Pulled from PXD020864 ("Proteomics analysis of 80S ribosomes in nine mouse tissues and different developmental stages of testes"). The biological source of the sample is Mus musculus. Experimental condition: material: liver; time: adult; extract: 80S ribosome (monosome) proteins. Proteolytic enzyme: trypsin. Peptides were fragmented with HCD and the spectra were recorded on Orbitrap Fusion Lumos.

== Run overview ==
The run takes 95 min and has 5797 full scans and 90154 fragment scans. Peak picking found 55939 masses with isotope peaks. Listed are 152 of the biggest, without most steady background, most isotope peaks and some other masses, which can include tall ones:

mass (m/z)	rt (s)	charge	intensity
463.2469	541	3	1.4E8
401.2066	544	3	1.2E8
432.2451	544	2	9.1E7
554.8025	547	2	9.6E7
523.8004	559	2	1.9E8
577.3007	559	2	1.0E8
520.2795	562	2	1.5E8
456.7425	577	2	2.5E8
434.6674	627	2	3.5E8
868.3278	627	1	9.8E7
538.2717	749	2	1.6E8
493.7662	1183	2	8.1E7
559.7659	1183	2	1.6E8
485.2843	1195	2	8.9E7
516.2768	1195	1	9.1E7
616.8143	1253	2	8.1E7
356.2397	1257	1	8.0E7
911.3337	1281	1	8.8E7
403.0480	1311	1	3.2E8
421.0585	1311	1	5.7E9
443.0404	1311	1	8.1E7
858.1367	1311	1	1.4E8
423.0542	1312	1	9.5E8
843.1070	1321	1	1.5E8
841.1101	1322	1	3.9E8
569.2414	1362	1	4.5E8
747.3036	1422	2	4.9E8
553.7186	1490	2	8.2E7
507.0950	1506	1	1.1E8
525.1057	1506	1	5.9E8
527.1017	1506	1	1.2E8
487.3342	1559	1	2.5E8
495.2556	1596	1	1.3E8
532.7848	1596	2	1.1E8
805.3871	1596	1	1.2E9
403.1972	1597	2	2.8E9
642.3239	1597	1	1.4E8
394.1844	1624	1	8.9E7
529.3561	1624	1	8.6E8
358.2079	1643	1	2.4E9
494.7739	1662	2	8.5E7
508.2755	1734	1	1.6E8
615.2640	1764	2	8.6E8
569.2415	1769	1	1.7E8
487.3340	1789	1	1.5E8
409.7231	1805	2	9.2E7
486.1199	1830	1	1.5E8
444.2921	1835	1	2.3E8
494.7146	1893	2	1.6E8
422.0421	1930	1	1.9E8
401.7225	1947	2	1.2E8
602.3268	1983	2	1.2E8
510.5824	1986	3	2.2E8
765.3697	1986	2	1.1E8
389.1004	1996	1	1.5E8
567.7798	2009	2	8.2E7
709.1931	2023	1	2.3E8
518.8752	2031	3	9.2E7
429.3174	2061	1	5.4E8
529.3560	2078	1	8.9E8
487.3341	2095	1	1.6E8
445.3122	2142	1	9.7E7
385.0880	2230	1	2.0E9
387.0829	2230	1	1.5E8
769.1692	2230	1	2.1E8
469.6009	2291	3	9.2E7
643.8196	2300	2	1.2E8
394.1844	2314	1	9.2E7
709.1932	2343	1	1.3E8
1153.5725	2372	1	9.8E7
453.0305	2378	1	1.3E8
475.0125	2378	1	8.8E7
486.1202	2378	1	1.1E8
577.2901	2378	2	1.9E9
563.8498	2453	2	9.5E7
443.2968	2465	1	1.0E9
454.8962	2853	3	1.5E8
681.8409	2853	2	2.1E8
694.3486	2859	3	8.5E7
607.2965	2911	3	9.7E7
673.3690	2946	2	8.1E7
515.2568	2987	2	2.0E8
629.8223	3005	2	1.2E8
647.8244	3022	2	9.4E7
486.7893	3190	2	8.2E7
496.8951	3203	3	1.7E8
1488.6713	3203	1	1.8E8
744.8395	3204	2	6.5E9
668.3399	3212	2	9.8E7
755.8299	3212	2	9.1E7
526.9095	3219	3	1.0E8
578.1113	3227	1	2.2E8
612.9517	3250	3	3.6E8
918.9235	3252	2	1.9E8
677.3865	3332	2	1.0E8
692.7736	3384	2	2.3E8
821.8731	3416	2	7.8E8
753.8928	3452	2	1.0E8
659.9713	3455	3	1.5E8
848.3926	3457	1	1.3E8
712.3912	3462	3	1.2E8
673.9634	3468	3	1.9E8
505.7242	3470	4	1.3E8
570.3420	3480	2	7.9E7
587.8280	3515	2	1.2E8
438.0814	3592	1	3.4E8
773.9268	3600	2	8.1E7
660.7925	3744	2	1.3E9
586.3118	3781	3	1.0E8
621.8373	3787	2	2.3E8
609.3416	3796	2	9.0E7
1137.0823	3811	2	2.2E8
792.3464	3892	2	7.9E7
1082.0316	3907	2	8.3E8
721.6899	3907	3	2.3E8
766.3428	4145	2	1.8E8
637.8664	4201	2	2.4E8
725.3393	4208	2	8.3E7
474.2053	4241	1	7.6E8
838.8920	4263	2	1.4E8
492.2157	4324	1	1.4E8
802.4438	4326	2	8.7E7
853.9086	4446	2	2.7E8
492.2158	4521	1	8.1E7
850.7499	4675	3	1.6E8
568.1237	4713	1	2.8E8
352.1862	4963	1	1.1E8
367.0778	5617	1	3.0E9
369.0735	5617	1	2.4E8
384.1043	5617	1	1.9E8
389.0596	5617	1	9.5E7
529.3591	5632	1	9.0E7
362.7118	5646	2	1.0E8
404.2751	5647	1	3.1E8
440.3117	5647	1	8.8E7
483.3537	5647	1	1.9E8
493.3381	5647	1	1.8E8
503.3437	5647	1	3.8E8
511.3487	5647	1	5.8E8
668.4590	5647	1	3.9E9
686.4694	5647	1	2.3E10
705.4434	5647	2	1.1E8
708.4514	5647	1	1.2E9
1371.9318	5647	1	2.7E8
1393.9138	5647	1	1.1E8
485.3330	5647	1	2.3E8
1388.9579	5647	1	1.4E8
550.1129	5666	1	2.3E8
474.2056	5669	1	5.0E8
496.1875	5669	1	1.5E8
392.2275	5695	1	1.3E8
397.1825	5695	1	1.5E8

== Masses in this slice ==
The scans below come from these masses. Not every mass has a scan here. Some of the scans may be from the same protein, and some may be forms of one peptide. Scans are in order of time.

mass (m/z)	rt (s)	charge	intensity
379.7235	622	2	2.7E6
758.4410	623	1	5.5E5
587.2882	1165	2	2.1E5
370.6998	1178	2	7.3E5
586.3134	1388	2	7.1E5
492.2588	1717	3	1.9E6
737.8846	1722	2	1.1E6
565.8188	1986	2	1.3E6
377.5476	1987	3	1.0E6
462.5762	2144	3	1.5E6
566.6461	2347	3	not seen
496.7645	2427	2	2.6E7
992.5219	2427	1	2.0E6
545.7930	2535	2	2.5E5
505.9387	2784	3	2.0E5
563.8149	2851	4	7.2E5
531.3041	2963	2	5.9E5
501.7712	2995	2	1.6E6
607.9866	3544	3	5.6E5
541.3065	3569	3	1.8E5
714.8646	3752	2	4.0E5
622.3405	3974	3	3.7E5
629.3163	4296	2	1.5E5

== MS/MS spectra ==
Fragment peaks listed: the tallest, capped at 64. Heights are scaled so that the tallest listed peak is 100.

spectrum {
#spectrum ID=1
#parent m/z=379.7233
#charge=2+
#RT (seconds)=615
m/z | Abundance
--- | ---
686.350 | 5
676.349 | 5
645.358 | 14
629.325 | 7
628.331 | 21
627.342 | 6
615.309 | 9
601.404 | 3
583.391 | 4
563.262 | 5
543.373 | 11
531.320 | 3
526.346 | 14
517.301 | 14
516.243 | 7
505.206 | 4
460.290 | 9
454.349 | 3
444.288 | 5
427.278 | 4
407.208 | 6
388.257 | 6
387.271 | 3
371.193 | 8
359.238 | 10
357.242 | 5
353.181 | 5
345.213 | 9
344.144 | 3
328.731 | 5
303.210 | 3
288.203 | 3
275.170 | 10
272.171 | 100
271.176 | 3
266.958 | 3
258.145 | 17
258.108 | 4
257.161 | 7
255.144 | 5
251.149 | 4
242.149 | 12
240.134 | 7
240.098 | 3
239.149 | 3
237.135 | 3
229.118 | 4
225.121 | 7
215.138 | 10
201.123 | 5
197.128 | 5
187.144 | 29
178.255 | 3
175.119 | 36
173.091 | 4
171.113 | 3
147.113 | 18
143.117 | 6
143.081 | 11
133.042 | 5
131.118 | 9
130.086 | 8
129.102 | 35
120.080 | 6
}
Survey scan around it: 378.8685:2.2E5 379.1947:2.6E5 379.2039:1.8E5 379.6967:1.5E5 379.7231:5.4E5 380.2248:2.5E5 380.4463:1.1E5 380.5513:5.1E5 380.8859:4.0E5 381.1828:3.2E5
Leading candidate: VAAELQK - 0.90
Protein: Pseudouridylate synthase TRUB2, mitochondrial (Trub2, Q91WG3)
Matched peaks:
m/z 129.102: y1-H2O
m/z 130.086: y1-NH3
m/z 143.117: a2
m/z 147.113: y1
m/z 171.113: b2
m/z 242.149: b3
m/z 257.161: y2-H2O
m/z 258.145: y2-NH3
m/z 275.170: y2
m/z 353.181: b4-H2O
m/z 371.193: b4
m/z 388.257: y3
m/z 517.301: y4

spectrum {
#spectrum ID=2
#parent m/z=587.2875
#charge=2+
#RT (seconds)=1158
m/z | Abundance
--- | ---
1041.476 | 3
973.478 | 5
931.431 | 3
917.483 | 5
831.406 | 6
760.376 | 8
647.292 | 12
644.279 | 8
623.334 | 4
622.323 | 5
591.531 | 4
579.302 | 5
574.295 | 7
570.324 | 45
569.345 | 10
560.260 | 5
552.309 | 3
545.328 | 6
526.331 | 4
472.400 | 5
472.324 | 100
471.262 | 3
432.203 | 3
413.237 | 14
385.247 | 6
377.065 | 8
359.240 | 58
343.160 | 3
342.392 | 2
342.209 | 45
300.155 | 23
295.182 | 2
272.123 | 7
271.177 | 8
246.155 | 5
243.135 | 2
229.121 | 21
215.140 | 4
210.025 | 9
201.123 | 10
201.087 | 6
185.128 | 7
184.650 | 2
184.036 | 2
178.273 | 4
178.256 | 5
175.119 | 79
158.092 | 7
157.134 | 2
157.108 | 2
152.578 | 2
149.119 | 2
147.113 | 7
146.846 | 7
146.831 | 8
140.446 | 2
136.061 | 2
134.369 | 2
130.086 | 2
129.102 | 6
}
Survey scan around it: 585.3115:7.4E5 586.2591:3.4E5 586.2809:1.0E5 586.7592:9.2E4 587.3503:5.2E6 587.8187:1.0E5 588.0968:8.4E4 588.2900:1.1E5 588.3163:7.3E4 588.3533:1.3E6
Leading candidate: AEAAALSPQC(cam)R - 0.99
Protein: Epithelial splicing regulatory protein 2 (Esrp2, Q8K0G8)
Matched peaks:
m/z 157.108: y1-H2O
m/z 158.092: y1-NH3
m/z 175.119: y1
m/z 201.087: b2
m/z 272.123: b3
m/z 343.160: b4
m/z 560.260: y4
m/z 647.292: y5
m/z 760.376: y6
m/z 831.406: y7
m/z 973.478: y9

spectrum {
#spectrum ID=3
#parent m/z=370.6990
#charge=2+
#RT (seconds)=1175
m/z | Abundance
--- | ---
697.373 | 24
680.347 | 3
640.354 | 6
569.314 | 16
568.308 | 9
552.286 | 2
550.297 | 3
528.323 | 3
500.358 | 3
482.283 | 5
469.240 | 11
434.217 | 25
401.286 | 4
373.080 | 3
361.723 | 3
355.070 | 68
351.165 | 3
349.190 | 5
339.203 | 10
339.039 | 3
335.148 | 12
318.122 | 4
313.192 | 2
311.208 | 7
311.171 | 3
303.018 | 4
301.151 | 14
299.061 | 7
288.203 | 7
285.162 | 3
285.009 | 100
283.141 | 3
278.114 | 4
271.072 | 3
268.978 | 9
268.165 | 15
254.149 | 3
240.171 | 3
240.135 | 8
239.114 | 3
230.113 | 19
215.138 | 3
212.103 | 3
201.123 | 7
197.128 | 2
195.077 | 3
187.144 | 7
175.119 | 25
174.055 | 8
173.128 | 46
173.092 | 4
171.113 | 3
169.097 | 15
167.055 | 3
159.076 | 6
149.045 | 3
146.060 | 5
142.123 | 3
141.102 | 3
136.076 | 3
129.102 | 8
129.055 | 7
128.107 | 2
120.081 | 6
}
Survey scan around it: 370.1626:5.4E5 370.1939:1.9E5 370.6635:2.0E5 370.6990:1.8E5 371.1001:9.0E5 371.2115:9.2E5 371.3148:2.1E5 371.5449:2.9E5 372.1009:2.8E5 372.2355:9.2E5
Leading candidate: not identified

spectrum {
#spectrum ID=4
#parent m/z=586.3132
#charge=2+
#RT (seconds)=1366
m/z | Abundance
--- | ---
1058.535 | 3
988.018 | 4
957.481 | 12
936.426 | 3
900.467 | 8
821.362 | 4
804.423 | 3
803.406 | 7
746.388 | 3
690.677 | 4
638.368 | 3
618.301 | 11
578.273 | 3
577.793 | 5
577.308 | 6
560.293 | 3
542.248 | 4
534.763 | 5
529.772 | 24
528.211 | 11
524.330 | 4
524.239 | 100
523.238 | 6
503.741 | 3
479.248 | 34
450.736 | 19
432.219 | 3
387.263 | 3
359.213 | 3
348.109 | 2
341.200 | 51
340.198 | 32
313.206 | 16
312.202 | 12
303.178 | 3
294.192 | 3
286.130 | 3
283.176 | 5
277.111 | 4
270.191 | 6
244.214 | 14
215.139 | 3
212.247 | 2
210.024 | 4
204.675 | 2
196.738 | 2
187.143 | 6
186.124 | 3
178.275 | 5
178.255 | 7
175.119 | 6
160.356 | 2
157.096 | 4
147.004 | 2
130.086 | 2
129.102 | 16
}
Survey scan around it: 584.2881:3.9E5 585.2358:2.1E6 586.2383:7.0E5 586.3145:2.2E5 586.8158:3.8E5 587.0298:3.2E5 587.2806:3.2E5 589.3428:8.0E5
Leading candidate: LTGPGKWEGAR - 0.99
Protein: Flavin-containing monooxygenase 1 (Fmo1, P50285)
Matched peaks:
m/z 175.119: y1
m/z 187.143: a2
m/z 215.139: b2
m/z 283.176: PGK internal
m/z 303.178: y3
m/z 340.198: GPGK internal
m/z 432.219: y4
m/z 450.736: y8^2+
m/z 479.248: y9^2+
m/z 529.772: y10^2+
m/z 577.308: precursor-H2O^2+
m/z 618.301: y5
m/z 746.388: y6
m/z 900.467: y8
m/z 957.481: y9
m/z 1058.535: y10

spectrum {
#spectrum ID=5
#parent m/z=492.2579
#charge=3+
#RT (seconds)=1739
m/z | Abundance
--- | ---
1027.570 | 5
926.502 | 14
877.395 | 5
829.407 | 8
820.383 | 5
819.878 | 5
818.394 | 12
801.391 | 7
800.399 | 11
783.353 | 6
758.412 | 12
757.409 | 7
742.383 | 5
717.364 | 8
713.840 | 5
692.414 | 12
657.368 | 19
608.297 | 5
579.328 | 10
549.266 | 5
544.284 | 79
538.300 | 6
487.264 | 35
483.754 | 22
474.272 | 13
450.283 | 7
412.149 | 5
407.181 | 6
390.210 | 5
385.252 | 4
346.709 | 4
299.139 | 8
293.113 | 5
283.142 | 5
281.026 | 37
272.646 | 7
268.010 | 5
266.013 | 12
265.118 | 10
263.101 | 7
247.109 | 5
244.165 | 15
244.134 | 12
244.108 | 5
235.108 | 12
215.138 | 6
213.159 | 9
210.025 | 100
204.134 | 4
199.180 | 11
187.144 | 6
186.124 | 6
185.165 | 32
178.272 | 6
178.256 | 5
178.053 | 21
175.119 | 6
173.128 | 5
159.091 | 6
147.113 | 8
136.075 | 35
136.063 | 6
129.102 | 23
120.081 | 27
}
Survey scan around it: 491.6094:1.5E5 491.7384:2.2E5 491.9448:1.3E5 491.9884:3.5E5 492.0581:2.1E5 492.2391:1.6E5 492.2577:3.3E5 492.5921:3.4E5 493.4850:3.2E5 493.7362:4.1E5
Leading candidate: FDGKTPATLGPNTR - 0.99
Protein: UDP-glucuronosyltransferase (Ugt2b36, Q3UEP4)
Matched peaks:
m/z 120.081: imm. F
m/z 175.119: y1
m/z 235.108: a2
m/z 244.134: y4^2+
m/z 263.101: b2
m/z 272.646: y5^2+
m/z 390.210: y3
m/z 487.264: y4
m/z 544.284: y5
m/z 549.266: b5
m/z 657.368: y6
m/z 717.364: b7
m/z 758.412: y7
m/z 800.399: b8-H2O
m/z 801.391: b8-NH3
m/z 818.394: b8
m/z 926.502: y9
m/z 1027.570: y10

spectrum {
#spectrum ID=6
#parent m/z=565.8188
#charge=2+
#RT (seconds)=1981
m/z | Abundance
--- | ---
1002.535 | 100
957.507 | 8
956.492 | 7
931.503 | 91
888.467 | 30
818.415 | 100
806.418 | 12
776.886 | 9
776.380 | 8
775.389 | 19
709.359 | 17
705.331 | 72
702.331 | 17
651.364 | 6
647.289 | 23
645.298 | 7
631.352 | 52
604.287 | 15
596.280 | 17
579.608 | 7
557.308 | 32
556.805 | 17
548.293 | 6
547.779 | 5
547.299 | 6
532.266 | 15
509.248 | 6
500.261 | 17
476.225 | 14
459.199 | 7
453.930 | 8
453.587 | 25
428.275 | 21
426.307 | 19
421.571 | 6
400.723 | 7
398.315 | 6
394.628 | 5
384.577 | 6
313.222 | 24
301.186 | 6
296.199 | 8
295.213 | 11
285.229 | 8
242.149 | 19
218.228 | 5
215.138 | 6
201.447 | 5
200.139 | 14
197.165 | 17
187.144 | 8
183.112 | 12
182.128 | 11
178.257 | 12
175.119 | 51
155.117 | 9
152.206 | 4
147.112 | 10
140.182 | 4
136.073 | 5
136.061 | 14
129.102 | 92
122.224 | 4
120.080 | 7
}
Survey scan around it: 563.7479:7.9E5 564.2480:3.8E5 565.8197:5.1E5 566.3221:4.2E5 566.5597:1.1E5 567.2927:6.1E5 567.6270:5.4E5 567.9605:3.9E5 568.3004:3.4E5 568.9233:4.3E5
Leading candidate: KAILTQWDR - 0.99
Protein: Flavin-containing monooxygenase 1 (Fmo1, P50285)
Matched peaks:
m/z 175.119: y1
m/z 182.128: b2-H2O
m/z 183.112: b2-NH3
m/z 187.144: LT-CO internal
m/z 200.139: b2
m/z 215.138: LT internal
m/z 285.229: a3
m/z 295.213: b3-H2O
m/z 296.199: b3-NH3
m/z 313.222: b3
m/z 398.315: a4
m/z 426.307: b4
m/z 459.199: y3-NH3
m/z 476.225: y3
m/z 557.308: precursor-NH3^2+
m/z 604.287: y4
m/z 705.331: y5
m/z 818.415: y6
m/z 931.503: y7
m/z 1002.535: y8

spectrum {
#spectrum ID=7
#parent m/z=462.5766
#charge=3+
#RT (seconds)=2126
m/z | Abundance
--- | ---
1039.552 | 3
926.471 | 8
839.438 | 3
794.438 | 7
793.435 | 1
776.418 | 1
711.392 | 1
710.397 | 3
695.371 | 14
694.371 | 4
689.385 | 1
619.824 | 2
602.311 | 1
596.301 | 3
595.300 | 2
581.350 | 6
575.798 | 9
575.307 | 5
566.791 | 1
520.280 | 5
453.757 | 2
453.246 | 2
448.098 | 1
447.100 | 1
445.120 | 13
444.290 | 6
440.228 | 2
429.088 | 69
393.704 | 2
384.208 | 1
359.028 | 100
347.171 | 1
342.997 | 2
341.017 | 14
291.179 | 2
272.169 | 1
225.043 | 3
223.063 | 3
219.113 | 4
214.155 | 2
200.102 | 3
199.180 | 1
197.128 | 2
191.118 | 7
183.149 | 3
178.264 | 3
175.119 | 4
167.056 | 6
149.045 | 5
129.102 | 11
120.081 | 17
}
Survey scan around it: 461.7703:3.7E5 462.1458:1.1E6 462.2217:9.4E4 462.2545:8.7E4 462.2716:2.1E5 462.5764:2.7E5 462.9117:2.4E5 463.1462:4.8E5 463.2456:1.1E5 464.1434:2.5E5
Leading candidate: FAQLSEEHGIVR - 0.99
Protein: Major urinary protein 20 (Mup20, Q5FW60)
Matched peaks:
m/z 120.081: imm. F
m/z 175.119: y1
m/z 191.118: a2
m/z 219.113: b2
m/z 291.179: y5^2+
m/z 347.171: b3
m/z 444.290: y4
m/z 520.280: y9^2+
m/z 575.307: y10-H2O^2+
m/z 575.798: y10-NH3^2+
m/z 581.350: y5
m/z 619.824: y11^2+
m/z 710.397: y6
m/z 839.438: y7
m/z 926.471: y8
m/z 1039.552: y9

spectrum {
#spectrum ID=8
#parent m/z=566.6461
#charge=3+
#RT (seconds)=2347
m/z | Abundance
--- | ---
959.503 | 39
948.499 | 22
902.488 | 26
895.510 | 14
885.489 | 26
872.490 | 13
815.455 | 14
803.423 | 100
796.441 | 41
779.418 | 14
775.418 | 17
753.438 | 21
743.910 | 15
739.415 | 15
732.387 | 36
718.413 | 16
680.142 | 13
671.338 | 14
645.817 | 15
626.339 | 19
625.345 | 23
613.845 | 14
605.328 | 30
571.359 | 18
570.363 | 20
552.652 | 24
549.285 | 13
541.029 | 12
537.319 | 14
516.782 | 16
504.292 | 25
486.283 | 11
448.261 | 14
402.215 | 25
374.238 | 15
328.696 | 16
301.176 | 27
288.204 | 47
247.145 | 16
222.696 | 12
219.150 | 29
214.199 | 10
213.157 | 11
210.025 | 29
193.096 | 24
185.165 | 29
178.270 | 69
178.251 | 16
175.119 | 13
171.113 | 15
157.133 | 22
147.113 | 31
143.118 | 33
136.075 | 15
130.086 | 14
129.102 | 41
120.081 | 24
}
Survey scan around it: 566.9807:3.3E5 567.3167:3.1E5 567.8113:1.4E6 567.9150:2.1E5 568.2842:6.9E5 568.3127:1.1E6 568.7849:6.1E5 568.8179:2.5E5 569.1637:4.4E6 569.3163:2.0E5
Leading candidate: ALRYPMAVGLNK(carb)GHK - 0.80
Protein: Large ribosomal subunit protein eL36 (Rpl36, P47964), if the peptide is right
Matched peaks:
m/z 129.102: y1-H2O
m/z 130.086: y1-NH3
m/z 136.075: imm. Y
m/z 147.113: y1
m/z 157.133: a2
m/z 301.176: b5^2+
m/z 402.215: b7^2+
m/z 448.261: y8^2+
m/z 486.283: b4-H2O
m/z 504.292: b4
m/z 626.339: y5
m/z 732.387: b6
m/z 739.415: y6
m/z 779.418: y7-NH3
m/z 796.441: y7
m/z 803.423: b7
m/z 895.510: y8
m/z 902.488: b8
m/z 959.503: b9

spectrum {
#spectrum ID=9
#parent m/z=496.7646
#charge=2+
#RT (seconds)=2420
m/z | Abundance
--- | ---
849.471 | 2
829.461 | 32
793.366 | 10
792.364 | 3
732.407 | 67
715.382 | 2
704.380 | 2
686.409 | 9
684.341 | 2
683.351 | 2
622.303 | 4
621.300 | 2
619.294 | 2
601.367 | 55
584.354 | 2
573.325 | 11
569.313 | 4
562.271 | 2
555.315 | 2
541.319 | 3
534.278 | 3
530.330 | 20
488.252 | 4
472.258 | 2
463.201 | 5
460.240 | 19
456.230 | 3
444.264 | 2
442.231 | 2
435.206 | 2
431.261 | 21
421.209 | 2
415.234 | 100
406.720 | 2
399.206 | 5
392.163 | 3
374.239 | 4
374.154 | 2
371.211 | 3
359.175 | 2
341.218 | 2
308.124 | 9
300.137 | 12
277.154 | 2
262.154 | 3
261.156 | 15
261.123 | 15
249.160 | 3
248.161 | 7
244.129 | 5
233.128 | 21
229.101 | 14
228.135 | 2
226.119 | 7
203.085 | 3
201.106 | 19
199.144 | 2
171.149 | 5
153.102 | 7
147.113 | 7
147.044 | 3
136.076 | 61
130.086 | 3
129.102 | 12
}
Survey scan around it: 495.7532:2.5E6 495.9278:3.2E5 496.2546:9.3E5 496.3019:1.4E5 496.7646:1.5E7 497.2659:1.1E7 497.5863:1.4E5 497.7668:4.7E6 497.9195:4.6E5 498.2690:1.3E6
Leading candidate: YPMAVGLNK - 0.99
Protein: Large ribosomal subunit protein eL36 (Rpl36, P47964)
Matched peaks:
m/z 129.102: y1-H2O
m/z 130.086: y1-NH3
m/z 136.076: imm. Y
m/z 147.113: y1
m/z 201.106: PM-CO internal
m/z 203.085: MA internal
m/z 228.135: LN internal
m/z 229.101: PM internal
m/z 233.128: a2
m/z 244.129: y2-NH3
m/z 261.123: b2
m/z 261.156: y2
m/z 300.137: PMA internal
m/z 341.218: AVGL internal
m/z 359.175: MAVG internal
m/z 374.154: b3-H2O
m/z 374.239: y3
m/z 392.163: b3
m/z 399.206: PMAV internal
m/z 406.720: y8-NH3^2+
m/z 415.234: y8^2+
m/z 431.261: y4
m/z 435.206: a4
m/z 456.230: PMAVG internal
m/z 463.201: b4
m/z 488.252: precursor-NH3^2+
m/z 530.330: y5
m/z 534.278: a5
m/z 562.271: b5
m/z 569.313: PMAVGL internal
m/z 601.367: y6
m/z 619.294: b6
m/z 715.382: y7-NH3
m/z 732.407: y7
m/z 829.461: y8

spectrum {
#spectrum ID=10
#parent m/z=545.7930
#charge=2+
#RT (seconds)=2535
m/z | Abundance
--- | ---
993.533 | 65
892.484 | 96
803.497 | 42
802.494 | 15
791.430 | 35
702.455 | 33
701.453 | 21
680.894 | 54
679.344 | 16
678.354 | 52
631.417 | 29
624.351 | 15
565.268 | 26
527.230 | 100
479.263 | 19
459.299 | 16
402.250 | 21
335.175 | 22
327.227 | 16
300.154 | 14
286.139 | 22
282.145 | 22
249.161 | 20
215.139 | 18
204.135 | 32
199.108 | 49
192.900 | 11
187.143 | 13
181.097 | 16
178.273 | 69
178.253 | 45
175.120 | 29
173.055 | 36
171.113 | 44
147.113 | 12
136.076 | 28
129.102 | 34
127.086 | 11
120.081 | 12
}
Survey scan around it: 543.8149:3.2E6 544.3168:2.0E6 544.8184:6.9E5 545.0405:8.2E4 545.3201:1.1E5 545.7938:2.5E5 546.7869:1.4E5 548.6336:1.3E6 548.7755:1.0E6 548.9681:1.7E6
Leading candidate: PTTLIETMGK - 0.99
Protein: UDP-glucuronosyltransferase (Ugt2b36, Q3UEP4)
Matched peaks:
m/z 129.102: y1-H2O
m/z 147.113: y1
m/z 171.113: a2
m/z 181.097: b2-H2O
m/z 199.108: b2
m/z 204.135: y2
m/z 282.145: b3-H2O
m/z 300.154: b3
m/z 335.175: y3
m/z 565.268: y5
m/z 678.354: y6
m/z 791.430: y7
m/z 892.484: y8
m/z 993.533: y9

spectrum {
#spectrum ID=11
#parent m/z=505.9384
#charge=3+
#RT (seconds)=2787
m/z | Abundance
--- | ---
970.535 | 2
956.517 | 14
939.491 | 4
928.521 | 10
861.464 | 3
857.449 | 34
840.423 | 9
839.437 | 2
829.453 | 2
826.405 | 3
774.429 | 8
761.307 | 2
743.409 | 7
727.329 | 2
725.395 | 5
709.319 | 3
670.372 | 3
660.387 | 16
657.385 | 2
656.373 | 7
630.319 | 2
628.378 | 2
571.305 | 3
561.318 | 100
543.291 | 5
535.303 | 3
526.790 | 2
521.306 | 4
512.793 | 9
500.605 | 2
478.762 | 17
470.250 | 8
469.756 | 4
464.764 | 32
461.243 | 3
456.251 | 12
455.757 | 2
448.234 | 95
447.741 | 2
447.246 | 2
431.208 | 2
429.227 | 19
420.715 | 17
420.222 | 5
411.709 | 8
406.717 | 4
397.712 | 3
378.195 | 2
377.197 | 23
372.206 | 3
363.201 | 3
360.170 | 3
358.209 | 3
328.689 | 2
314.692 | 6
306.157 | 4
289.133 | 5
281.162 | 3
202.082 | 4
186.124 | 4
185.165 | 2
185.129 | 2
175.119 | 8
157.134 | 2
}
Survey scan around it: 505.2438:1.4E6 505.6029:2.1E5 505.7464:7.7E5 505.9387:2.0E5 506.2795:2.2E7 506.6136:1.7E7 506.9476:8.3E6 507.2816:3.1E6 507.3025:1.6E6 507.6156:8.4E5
Leading candidate: not identified

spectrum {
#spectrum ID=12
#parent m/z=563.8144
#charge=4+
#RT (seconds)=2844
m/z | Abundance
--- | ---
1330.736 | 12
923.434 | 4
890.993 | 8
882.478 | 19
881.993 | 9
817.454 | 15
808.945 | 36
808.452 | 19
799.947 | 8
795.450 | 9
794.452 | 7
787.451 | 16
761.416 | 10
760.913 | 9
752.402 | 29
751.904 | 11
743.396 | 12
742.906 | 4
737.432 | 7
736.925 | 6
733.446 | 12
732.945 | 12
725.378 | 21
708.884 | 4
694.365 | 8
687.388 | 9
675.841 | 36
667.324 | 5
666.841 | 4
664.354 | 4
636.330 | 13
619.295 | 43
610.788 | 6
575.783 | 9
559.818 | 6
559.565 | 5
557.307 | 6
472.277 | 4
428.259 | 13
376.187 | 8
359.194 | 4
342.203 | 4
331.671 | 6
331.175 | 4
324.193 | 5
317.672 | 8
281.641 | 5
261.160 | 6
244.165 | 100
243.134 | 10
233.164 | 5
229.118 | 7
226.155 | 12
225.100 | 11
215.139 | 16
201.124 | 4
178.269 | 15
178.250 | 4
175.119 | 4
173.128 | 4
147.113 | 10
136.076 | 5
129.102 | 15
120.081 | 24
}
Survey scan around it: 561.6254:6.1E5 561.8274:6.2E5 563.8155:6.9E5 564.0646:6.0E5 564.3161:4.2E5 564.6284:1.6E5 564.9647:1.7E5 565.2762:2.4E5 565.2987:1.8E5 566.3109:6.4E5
Leading candidate: QKGHEVTVLRPSTSIFLDPK - 0.90
Protein: UDP-glucuronosyltransferase (Ugt2b36, Q3UEP4)
Matched peaks:
m/z 120.081: b2-H2O^2+
m/z 129.102: y1-H2O
m/z 147.113: y1
m/z 173.128: VT-CO internal
m/z 201.124: VT internal
m/z 226.155: y2-H2O
m/z 229.118: EV internal
m/z 233.164: IF-CO internal
m/z 244.165: y2
m/z 261.160: IF internal
m/z 281.641: b5-H2O^2+
m/z 331.175: b6-H2O^2+
m/z 331.671: b6-NH3^2+
m/z 359.194: y3
m/z 376.187: FLD internal
m/z 472.277: y4
m/z 559.565: precursor-NH3^4+
m/z 559.818: precursor-NH3^4+ isotope
m/z 687.388: y12^2+
m/z 708.884: b13-NH3^2+
m/z 736.925: y13^2+
m/z 737.432: y13^2+ isotope
m/z 751.904: b14-H2O^2+
m/z 752.402: b14-NH3^2+
m/z 760.913: b14^2+
m/z 761.416: b14^2+ isotope
m/z 787.451: y14^2+
m/z 808.452: b15-H2O^2+
m/z 808.945: b15-NH3^2+
m/z 817.454: b15^2+
m/z 881.993: b16-H2O^2+
m/z 882.478: b16-NH3^2+
m/z 890.993: b16^2+
Likely co-fragmented peptide: ELVLSNNDLHEPGVR (3+, m/z 564.63): y1 175.119, b2 243.134, b3 342.203, y4 428.259, y5 557.307, y6 694.365

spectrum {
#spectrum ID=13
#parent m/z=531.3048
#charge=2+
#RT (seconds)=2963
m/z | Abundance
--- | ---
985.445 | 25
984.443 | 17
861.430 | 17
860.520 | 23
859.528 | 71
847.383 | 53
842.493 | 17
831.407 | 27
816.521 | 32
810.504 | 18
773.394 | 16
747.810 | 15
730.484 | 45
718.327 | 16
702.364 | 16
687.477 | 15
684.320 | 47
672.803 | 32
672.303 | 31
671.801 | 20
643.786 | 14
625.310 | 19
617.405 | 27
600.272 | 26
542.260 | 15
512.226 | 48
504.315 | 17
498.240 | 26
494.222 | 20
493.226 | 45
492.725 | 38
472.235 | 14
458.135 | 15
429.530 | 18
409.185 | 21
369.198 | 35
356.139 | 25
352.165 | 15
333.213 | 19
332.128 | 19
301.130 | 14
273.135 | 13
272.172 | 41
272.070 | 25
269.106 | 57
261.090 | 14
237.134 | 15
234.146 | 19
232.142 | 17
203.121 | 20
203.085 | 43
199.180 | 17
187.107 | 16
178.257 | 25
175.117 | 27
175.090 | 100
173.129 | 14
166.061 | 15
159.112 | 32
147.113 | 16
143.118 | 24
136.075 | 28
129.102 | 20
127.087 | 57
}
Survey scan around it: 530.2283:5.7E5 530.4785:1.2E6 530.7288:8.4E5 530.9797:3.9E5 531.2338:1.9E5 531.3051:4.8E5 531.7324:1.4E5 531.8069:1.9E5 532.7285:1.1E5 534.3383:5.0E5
Leading candidate: AMELLK(carb)VSK - 0.90
Protein: Large ribosomal subunit protein eL36 (Rpl36, P47964)
Matched peaks:
m/z 129.102: y1-H2O
m/z 147.113: y1
m/z 175.090: a2
m/z 203.085: b2
m/z 234.146: y2
m/z 332.128: b3
m/z 333.213: y3
m/z 504.315: y4
m/z 617.405: y5
m/z 730.484: y6
m/z 842.493: y7-NH3
m/z 859.528: y7

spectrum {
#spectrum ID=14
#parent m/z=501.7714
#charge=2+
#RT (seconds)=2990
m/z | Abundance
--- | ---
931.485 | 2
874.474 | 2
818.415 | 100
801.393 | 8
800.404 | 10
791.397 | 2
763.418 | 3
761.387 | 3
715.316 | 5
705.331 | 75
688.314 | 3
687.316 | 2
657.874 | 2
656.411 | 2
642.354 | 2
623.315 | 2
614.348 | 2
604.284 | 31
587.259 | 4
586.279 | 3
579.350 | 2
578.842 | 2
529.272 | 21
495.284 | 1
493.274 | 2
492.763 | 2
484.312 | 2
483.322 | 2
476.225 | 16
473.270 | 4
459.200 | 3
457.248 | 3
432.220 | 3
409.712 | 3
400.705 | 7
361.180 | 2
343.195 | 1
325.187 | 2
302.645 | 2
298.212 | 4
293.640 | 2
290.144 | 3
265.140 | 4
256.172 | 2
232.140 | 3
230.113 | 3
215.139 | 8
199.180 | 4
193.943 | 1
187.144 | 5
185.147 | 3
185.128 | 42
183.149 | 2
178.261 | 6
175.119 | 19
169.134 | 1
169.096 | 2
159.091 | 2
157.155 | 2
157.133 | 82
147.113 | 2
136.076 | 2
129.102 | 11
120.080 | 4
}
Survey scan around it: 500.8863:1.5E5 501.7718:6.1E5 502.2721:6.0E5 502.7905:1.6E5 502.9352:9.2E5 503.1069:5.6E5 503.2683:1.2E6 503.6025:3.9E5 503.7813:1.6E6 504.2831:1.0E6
Against scan 6, the neutral mass is about 128.09 Da lighter. Shared peaks include that scan's y1, y3, y4, y5 and y6. Moved by the same mass: scan 6's b3 to 185.128 (b2 here), b4 to 298.212 (b3 here).
Leading candidate: AILTQWDR - 0.99
Protein: Flavin-containing monooxygenase 1 (Fmo1, P50285) (or a close relative)
Matched peaks:
m/z 157.133: a2
m/z 159.091: imm. W
m/z 175.119: y1
m/z 185.128: b2
m/z 187.144: LT-CO internal
m/z 215.139: LT internal
m/z 230.113: TQ internal
m/z 290.144: y2
m/z 293.640: y4-H2O^2+
m/z 298.212: b3
m/z 302.645: y4^2+
m/z 325.187: LTQ-H2O internal
m/z 343.195: LTQ internal
m/z 400.705: y6-H2O^2+
m/z 409.712: y6^2+
m/z 457.248: y7-H2O^2+
m/z 459.200: y3-NH3
m/z 476.225: y3
m/z 492.763: precursor-H2O^2+
m/z 586.279: y4-H2O
m/z 587.259: y4-NH3
m/z 604.284: y4
m/z 687.316: y5-H2O
m/z 705.331: y5
m/z 800.404: y6-H2O
m/z 801.393: y6-NH3
m/z 818.415: y6
Likely co-fragmented peptide: MKVFVTGPLPAEGR (3+, m/z 501.28): y2 232.140, y3 361.180, y4 432.220, y5 529.272, y6 642.354, b7 763.418

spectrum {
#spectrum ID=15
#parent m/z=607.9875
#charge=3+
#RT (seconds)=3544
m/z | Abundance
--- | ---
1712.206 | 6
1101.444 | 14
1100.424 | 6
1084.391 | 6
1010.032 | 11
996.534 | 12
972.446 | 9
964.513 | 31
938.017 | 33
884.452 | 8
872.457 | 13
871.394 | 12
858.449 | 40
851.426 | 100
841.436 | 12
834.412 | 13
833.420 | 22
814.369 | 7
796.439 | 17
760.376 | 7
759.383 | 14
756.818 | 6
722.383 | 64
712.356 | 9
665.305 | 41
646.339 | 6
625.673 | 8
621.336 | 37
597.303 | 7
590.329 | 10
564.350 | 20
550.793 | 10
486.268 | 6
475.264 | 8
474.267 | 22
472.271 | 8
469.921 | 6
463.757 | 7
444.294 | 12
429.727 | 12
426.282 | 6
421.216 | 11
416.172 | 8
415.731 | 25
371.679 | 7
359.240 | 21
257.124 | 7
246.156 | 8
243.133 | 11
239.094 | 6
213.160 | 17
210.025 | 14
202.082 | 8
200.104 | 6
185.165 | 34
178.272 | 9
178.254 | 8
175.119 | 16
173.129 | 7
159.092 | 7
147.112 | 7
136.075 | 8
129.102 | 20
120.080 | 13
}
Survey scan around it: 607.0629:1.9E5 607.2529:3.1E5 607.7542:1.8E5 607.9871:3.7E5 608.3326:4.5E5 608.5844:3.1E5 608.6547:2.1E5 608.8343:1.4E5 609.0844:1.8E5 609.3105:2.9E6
Leading candidate: KKWDSNVIETFDIAR - 0.99
Protein: START domain-containing protein 10 (Stard10, Q9JMD3)
Matched peaks:
m/z 120.080: imm. F
m/z 129.102: b2^2+
m/z 159.092: imm. W
m/z 175.119: y1
m/z 185.165: VI-CO internal
m/z 202.082: SN internal
m/z 213.160: VI internal
m/z 243.133: IE internal
m/z 246.156: y2
m/z 359.240: y3
m/z 371.679: b6-NH3^2+
m/z 421.216: b7-NH3^2+
m/z 429.727: b7^2+
m/z 474.267: y4
m/z 486.268: b8^2+
m/z 550.793: b9^2+
m/z 621.336: y5
m/z 722.383: y6
m/z 759.383: b6
m/z 833.420: y7-H2O
m/z 851.426: y7
m/z 858.449: b7
m/z 964.513: y8

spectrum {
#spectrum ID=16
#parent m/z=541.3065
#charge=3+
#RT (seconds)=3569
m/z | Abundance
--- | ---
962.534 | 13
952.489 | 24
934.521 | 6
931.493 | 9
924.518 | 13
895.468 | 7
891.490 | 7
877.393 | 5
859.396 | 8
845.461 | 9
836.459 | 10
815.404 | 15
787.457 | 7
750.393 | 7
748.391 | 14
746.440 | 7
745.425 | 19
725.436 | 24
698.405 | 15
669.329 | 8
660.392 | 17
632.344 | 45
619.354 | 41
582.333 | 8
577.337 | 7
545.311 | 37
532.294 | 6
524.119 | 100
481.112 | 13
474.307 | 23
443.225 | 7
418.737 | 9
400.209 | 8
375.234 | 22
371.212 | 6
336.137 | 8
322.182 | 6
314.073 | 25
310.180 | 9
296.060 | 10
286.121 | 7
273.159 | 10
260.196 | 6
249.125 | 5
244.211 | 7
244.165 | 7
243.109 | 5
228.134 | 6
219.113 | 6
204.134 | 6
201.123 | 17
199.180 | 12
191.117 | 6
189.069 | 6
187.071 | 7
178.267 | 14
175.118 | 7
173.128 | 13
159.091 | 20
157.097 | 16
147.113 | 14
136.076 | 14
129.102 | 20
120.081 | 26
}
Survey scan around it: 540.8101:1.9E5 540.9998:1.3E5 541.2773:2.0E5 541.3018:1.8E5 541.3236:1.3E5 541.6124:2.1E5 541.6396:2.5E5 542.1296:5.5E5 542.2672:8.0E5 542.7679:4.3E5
Leading candidate: KVFLSTTGGAWVISR - 0.90
Protein: Flavin-containing monooxygenase 1 (Fmo1, P50285)
Matched peaks:
m/z 120.081: imm. F
m/z 159.091: imm. W
m/z 175.118: y1
m/z 322.182: y5-NH3^2+
m/z 375.234: b3
m/z 474.307: y4
m/z 660.392: y5
m/z 845.461: y8
m/z 891.490: b9
m/z 962.534: b10
Likely co-fragmented peptide: MGFEPLAYR (2+, m/z 542.27): b2 189.069, b3 336.137, y5 619.354, y7 895.468, y8 952.489

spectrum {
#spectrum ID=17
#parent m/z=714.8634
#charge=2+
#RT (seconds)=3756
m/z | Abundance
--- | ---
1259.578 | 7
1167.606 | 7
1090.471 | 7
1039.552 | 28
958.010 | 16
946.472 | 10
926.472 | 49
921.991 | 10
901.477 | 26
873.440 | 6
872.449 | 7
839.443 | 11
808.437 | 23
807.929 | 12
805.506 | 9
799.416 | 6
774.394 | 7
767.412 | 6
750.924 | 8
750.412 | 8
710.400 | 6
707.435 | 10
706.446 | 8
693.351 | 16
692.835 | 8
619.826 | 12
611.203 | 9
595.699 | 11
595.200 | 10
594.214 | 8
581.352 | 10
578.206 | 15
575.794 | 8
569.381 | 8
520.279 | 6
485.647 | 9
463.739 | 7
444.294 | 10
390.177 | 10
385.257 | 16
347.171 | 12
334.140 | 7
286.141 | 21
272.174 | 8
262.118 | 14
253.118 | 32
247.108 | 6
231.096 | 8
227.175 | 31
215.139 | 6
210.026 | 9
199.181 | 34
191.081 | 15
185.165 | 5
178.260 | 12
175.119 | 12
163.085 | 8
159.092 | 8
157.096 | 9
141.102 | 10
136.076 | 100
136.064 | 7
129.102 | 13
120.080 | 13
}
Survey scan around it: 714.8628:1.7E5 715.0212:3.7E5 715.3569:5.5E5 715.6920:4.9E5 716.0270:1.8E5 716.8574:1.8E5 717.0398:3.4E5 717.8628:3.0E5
Relative to scan 7, this peptide measures about 43.00 Da heavier. The peaks in common include that scan's y4, y5, y6, y7, y8, y9, y9^2+ and y11^2+. Moved by the same mass: scan 7's b2 to 262.118, b3 to 390.177.
Leading candidate: (carb)-FAQLSEEHGIVR - 0.85
Protein: Major urinary protein 20 (Mup20, Q5FW60)
Matched peaks:
m/z 120.080: imm. F
m/z 163.085: a1
m/z 175.119: y1
m/z 191.081: b1
m/z 262.118: b2
m/z 390.177: b3
m/z 444.294: y4
m/z 463.739: y8^2+
m/z 520.279: y9^2+
m/z 575.794: y10-NH3^2+
m/z 581.352: y5
m/z 619.826: y11^2+
m/z 710.400: y6
m/z 839.443: y7
m/z 926.472: y8
m/z 1039.552: y9
m/z 1167.606: y10

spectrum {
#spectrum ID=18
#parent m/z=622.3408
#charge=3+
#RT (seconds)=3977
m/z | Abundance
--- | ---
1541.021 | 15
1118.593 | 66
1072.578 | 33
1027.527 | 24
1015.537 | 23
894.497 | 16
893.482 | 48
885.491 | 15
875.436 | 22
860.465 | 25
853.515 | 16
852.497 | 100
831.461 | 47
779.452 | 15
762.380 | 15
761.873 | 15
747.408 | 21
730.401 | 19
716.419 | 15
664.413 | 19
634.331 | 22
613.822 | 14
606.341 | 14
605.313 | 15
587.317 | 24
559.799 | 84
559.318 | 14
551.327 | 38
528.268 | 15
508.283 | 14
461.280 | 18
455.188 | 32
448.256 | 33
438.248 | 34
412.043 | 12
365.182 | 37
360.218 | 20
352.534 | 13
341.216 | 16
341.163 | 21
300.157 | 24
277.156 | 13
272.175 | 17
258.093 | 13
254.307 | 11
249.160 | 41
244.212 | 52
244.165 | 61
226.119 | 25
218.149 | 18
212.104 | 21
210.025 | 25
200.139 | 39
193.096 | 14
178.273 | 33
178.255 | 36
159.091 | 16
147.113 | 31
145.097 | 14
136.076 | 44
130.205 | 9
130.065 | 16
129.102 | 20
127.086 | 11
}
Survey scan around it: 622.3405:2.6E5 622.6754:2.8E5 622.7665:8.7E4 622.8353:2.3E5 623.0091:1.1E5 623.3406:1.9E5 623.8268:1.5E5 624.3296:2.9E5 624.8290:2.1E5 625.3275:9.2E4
Leading candidate: IYK(carb)WLPQNDLLGHPK - 0.40; alternatively LYK(carb)WIPQNDLLGHPK - 0.40; alternatively (carb)-IYKWLPQNDLLGHPK - 0.05
Protein: UDP-glucuronosyltransferase (Ugt2b36, Q3UEP4)
Matched peaks for the leading candidate:
m/z 129.102: y1-H2O
m/z 136.076: imm. Y
m/z 147.113: y1
m/z 159.091: imm. W
m/z 244.165: y2
m/z 249.160: a2
m/z 277.156: b2
m/z 438.248: y4
m/z 448.256: b3
m/z 455.188: PQND internal
m/z 551.327: y5
m/z 559.799: y10^2+
m/z 606.341: a4
m/z 634.331: b4
m/z 664.413: y6
m/z 730.401: b5-NH3
m/z 747.408: b5
m/z 779.452: y7
m/z 893.482: y8
m/z 1118.593: y10

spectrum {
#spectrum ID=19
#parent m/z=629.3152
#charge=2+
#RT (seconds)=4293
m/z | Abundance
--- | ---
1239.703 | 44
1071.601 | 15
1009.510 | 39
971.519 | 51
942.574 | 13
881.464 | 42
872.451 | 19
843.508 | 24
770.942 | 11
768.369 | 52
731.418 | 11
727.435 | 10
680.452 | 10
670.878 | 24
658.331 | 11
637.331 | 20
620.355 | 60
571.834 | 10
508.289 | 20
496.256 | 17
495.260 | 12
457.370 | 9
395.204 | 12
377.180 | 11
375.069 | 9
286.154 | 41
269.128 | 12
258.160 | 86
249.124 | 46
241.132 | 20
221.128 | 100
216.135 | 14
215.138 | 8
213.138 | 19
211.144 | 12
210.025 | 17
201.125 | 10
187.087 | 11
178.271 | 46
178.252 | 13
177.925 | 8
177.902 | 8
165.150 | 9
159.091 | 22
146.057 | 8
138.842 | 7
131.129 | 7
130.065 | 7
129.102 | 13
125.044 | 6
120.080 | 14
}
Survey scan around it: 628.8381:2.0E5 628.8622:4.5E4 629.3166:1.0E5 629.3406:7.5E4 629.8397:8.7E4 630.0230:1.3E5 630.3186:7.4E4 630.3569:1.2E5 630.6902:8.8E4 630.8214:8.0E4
Leading candidate: TFQLMELYGR - 0.99
Protein: Major urinary protein 20 (Mup20, Q5FW60) (or a close relative)
Matched peaks:
m/z 120.080: imm. F
m/z 221.128: a2
m/z 249.124: b2
m/z 377.180: b3
m/z 395.204: y3
m/z 496.256: y8-H2O^2+
m/z 508.289: y4
m/z 637.331: y5
m/z 768.369: y6
m/z 881.464: y7
m/z 1009.510: y8

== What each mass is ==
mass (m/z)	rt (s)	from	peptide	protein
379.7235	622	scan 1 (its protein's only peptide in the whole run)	VAAELQK	Trub2 (rests on one peptide)
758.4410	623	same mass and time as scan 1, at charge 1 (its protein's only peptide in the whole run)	VAAELQK	Trub2 (rests on one peptide)
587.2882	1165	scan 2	AEAAALSPQC(cam)R	Esrp2
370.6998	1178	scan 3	not assigned	-
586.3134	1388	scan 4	LTGPGKWEGAR	Fmo1
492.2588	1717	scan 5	FDGKTPATLGPNTR	Ugt2b36
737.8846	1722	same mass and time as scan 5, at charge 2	FDGKTPATLGPNTR	Ugt2b36
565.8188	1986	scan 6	KAILTQWDR	Fmo1
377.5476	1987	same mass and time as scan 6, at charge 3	KAILTQWDR	Fmo1
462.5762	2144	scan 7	FAQLSEEHGIVR	Mup20
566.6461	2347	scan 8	ALRYPMAVGLNK(carb)GHK (uncertain)	Rpl36, if the peptide is right
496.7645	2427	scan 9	YPMAVGLNK	Rpl36
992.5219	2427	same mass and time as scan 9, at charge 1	YPMAVGLNK	Rpl36
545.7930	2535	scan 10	PTTLIETMGK	Ugt2b36
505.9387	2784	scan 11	not assigned	-
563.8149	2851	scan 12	QKGHEVTVLRPSTSIFLDPK	Ugt2b36
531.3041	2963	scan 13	AMELLK(carb)VSK	Rpl36
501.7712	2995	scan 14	AILTQWDR	Fmo1 (or a close relative)
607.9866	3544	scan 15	KKWDSNVIETFDIAR	Stard10
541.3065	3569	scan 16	KVFLSTTGGAWVISR	Fmo1
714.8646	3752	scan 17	(carb)-FAQLSEEHGIVR	Mup20
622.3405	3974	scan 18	IYK(carb)WLPQNDLLGHPK (site uncertain)	Ugt2b36
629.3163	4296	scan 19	TFQLMELYGR	Mup20 (or a close relative)

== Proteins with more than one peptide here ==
- Scans 4, 6, 14 and 16: 4 peptides of Flavin-containing monooxygenase 1 (Fmo1, P50285). These scans cover residues 209-223 and 475-494 of its 532 residues. 1 of the peptides could also come from a close relative.
- Scans 5, 10, 12 and 18: 4 peptides of UDP-glucuronosyltransferase (Ugt2b36, Q3UEP4). These scans cover residues 48-67, 244-253 and 340-368 of its 530 residues.
- Scans 7, 17 and 19: 2 peptides of Major urinary protein 20 (Mup20, Q5FW60). These scans cover residues 132-141 and 153-164 of its 181 residues. 1 of the peptides could also come from a close relative.
- Scans 9 and 13: 2 peptides of Large ribosomal subunit protein eL36 (Rpl36, P47964). These scans cover residues 5-13 and 57-65 of its 105 residues. Scan 8 may belong here too.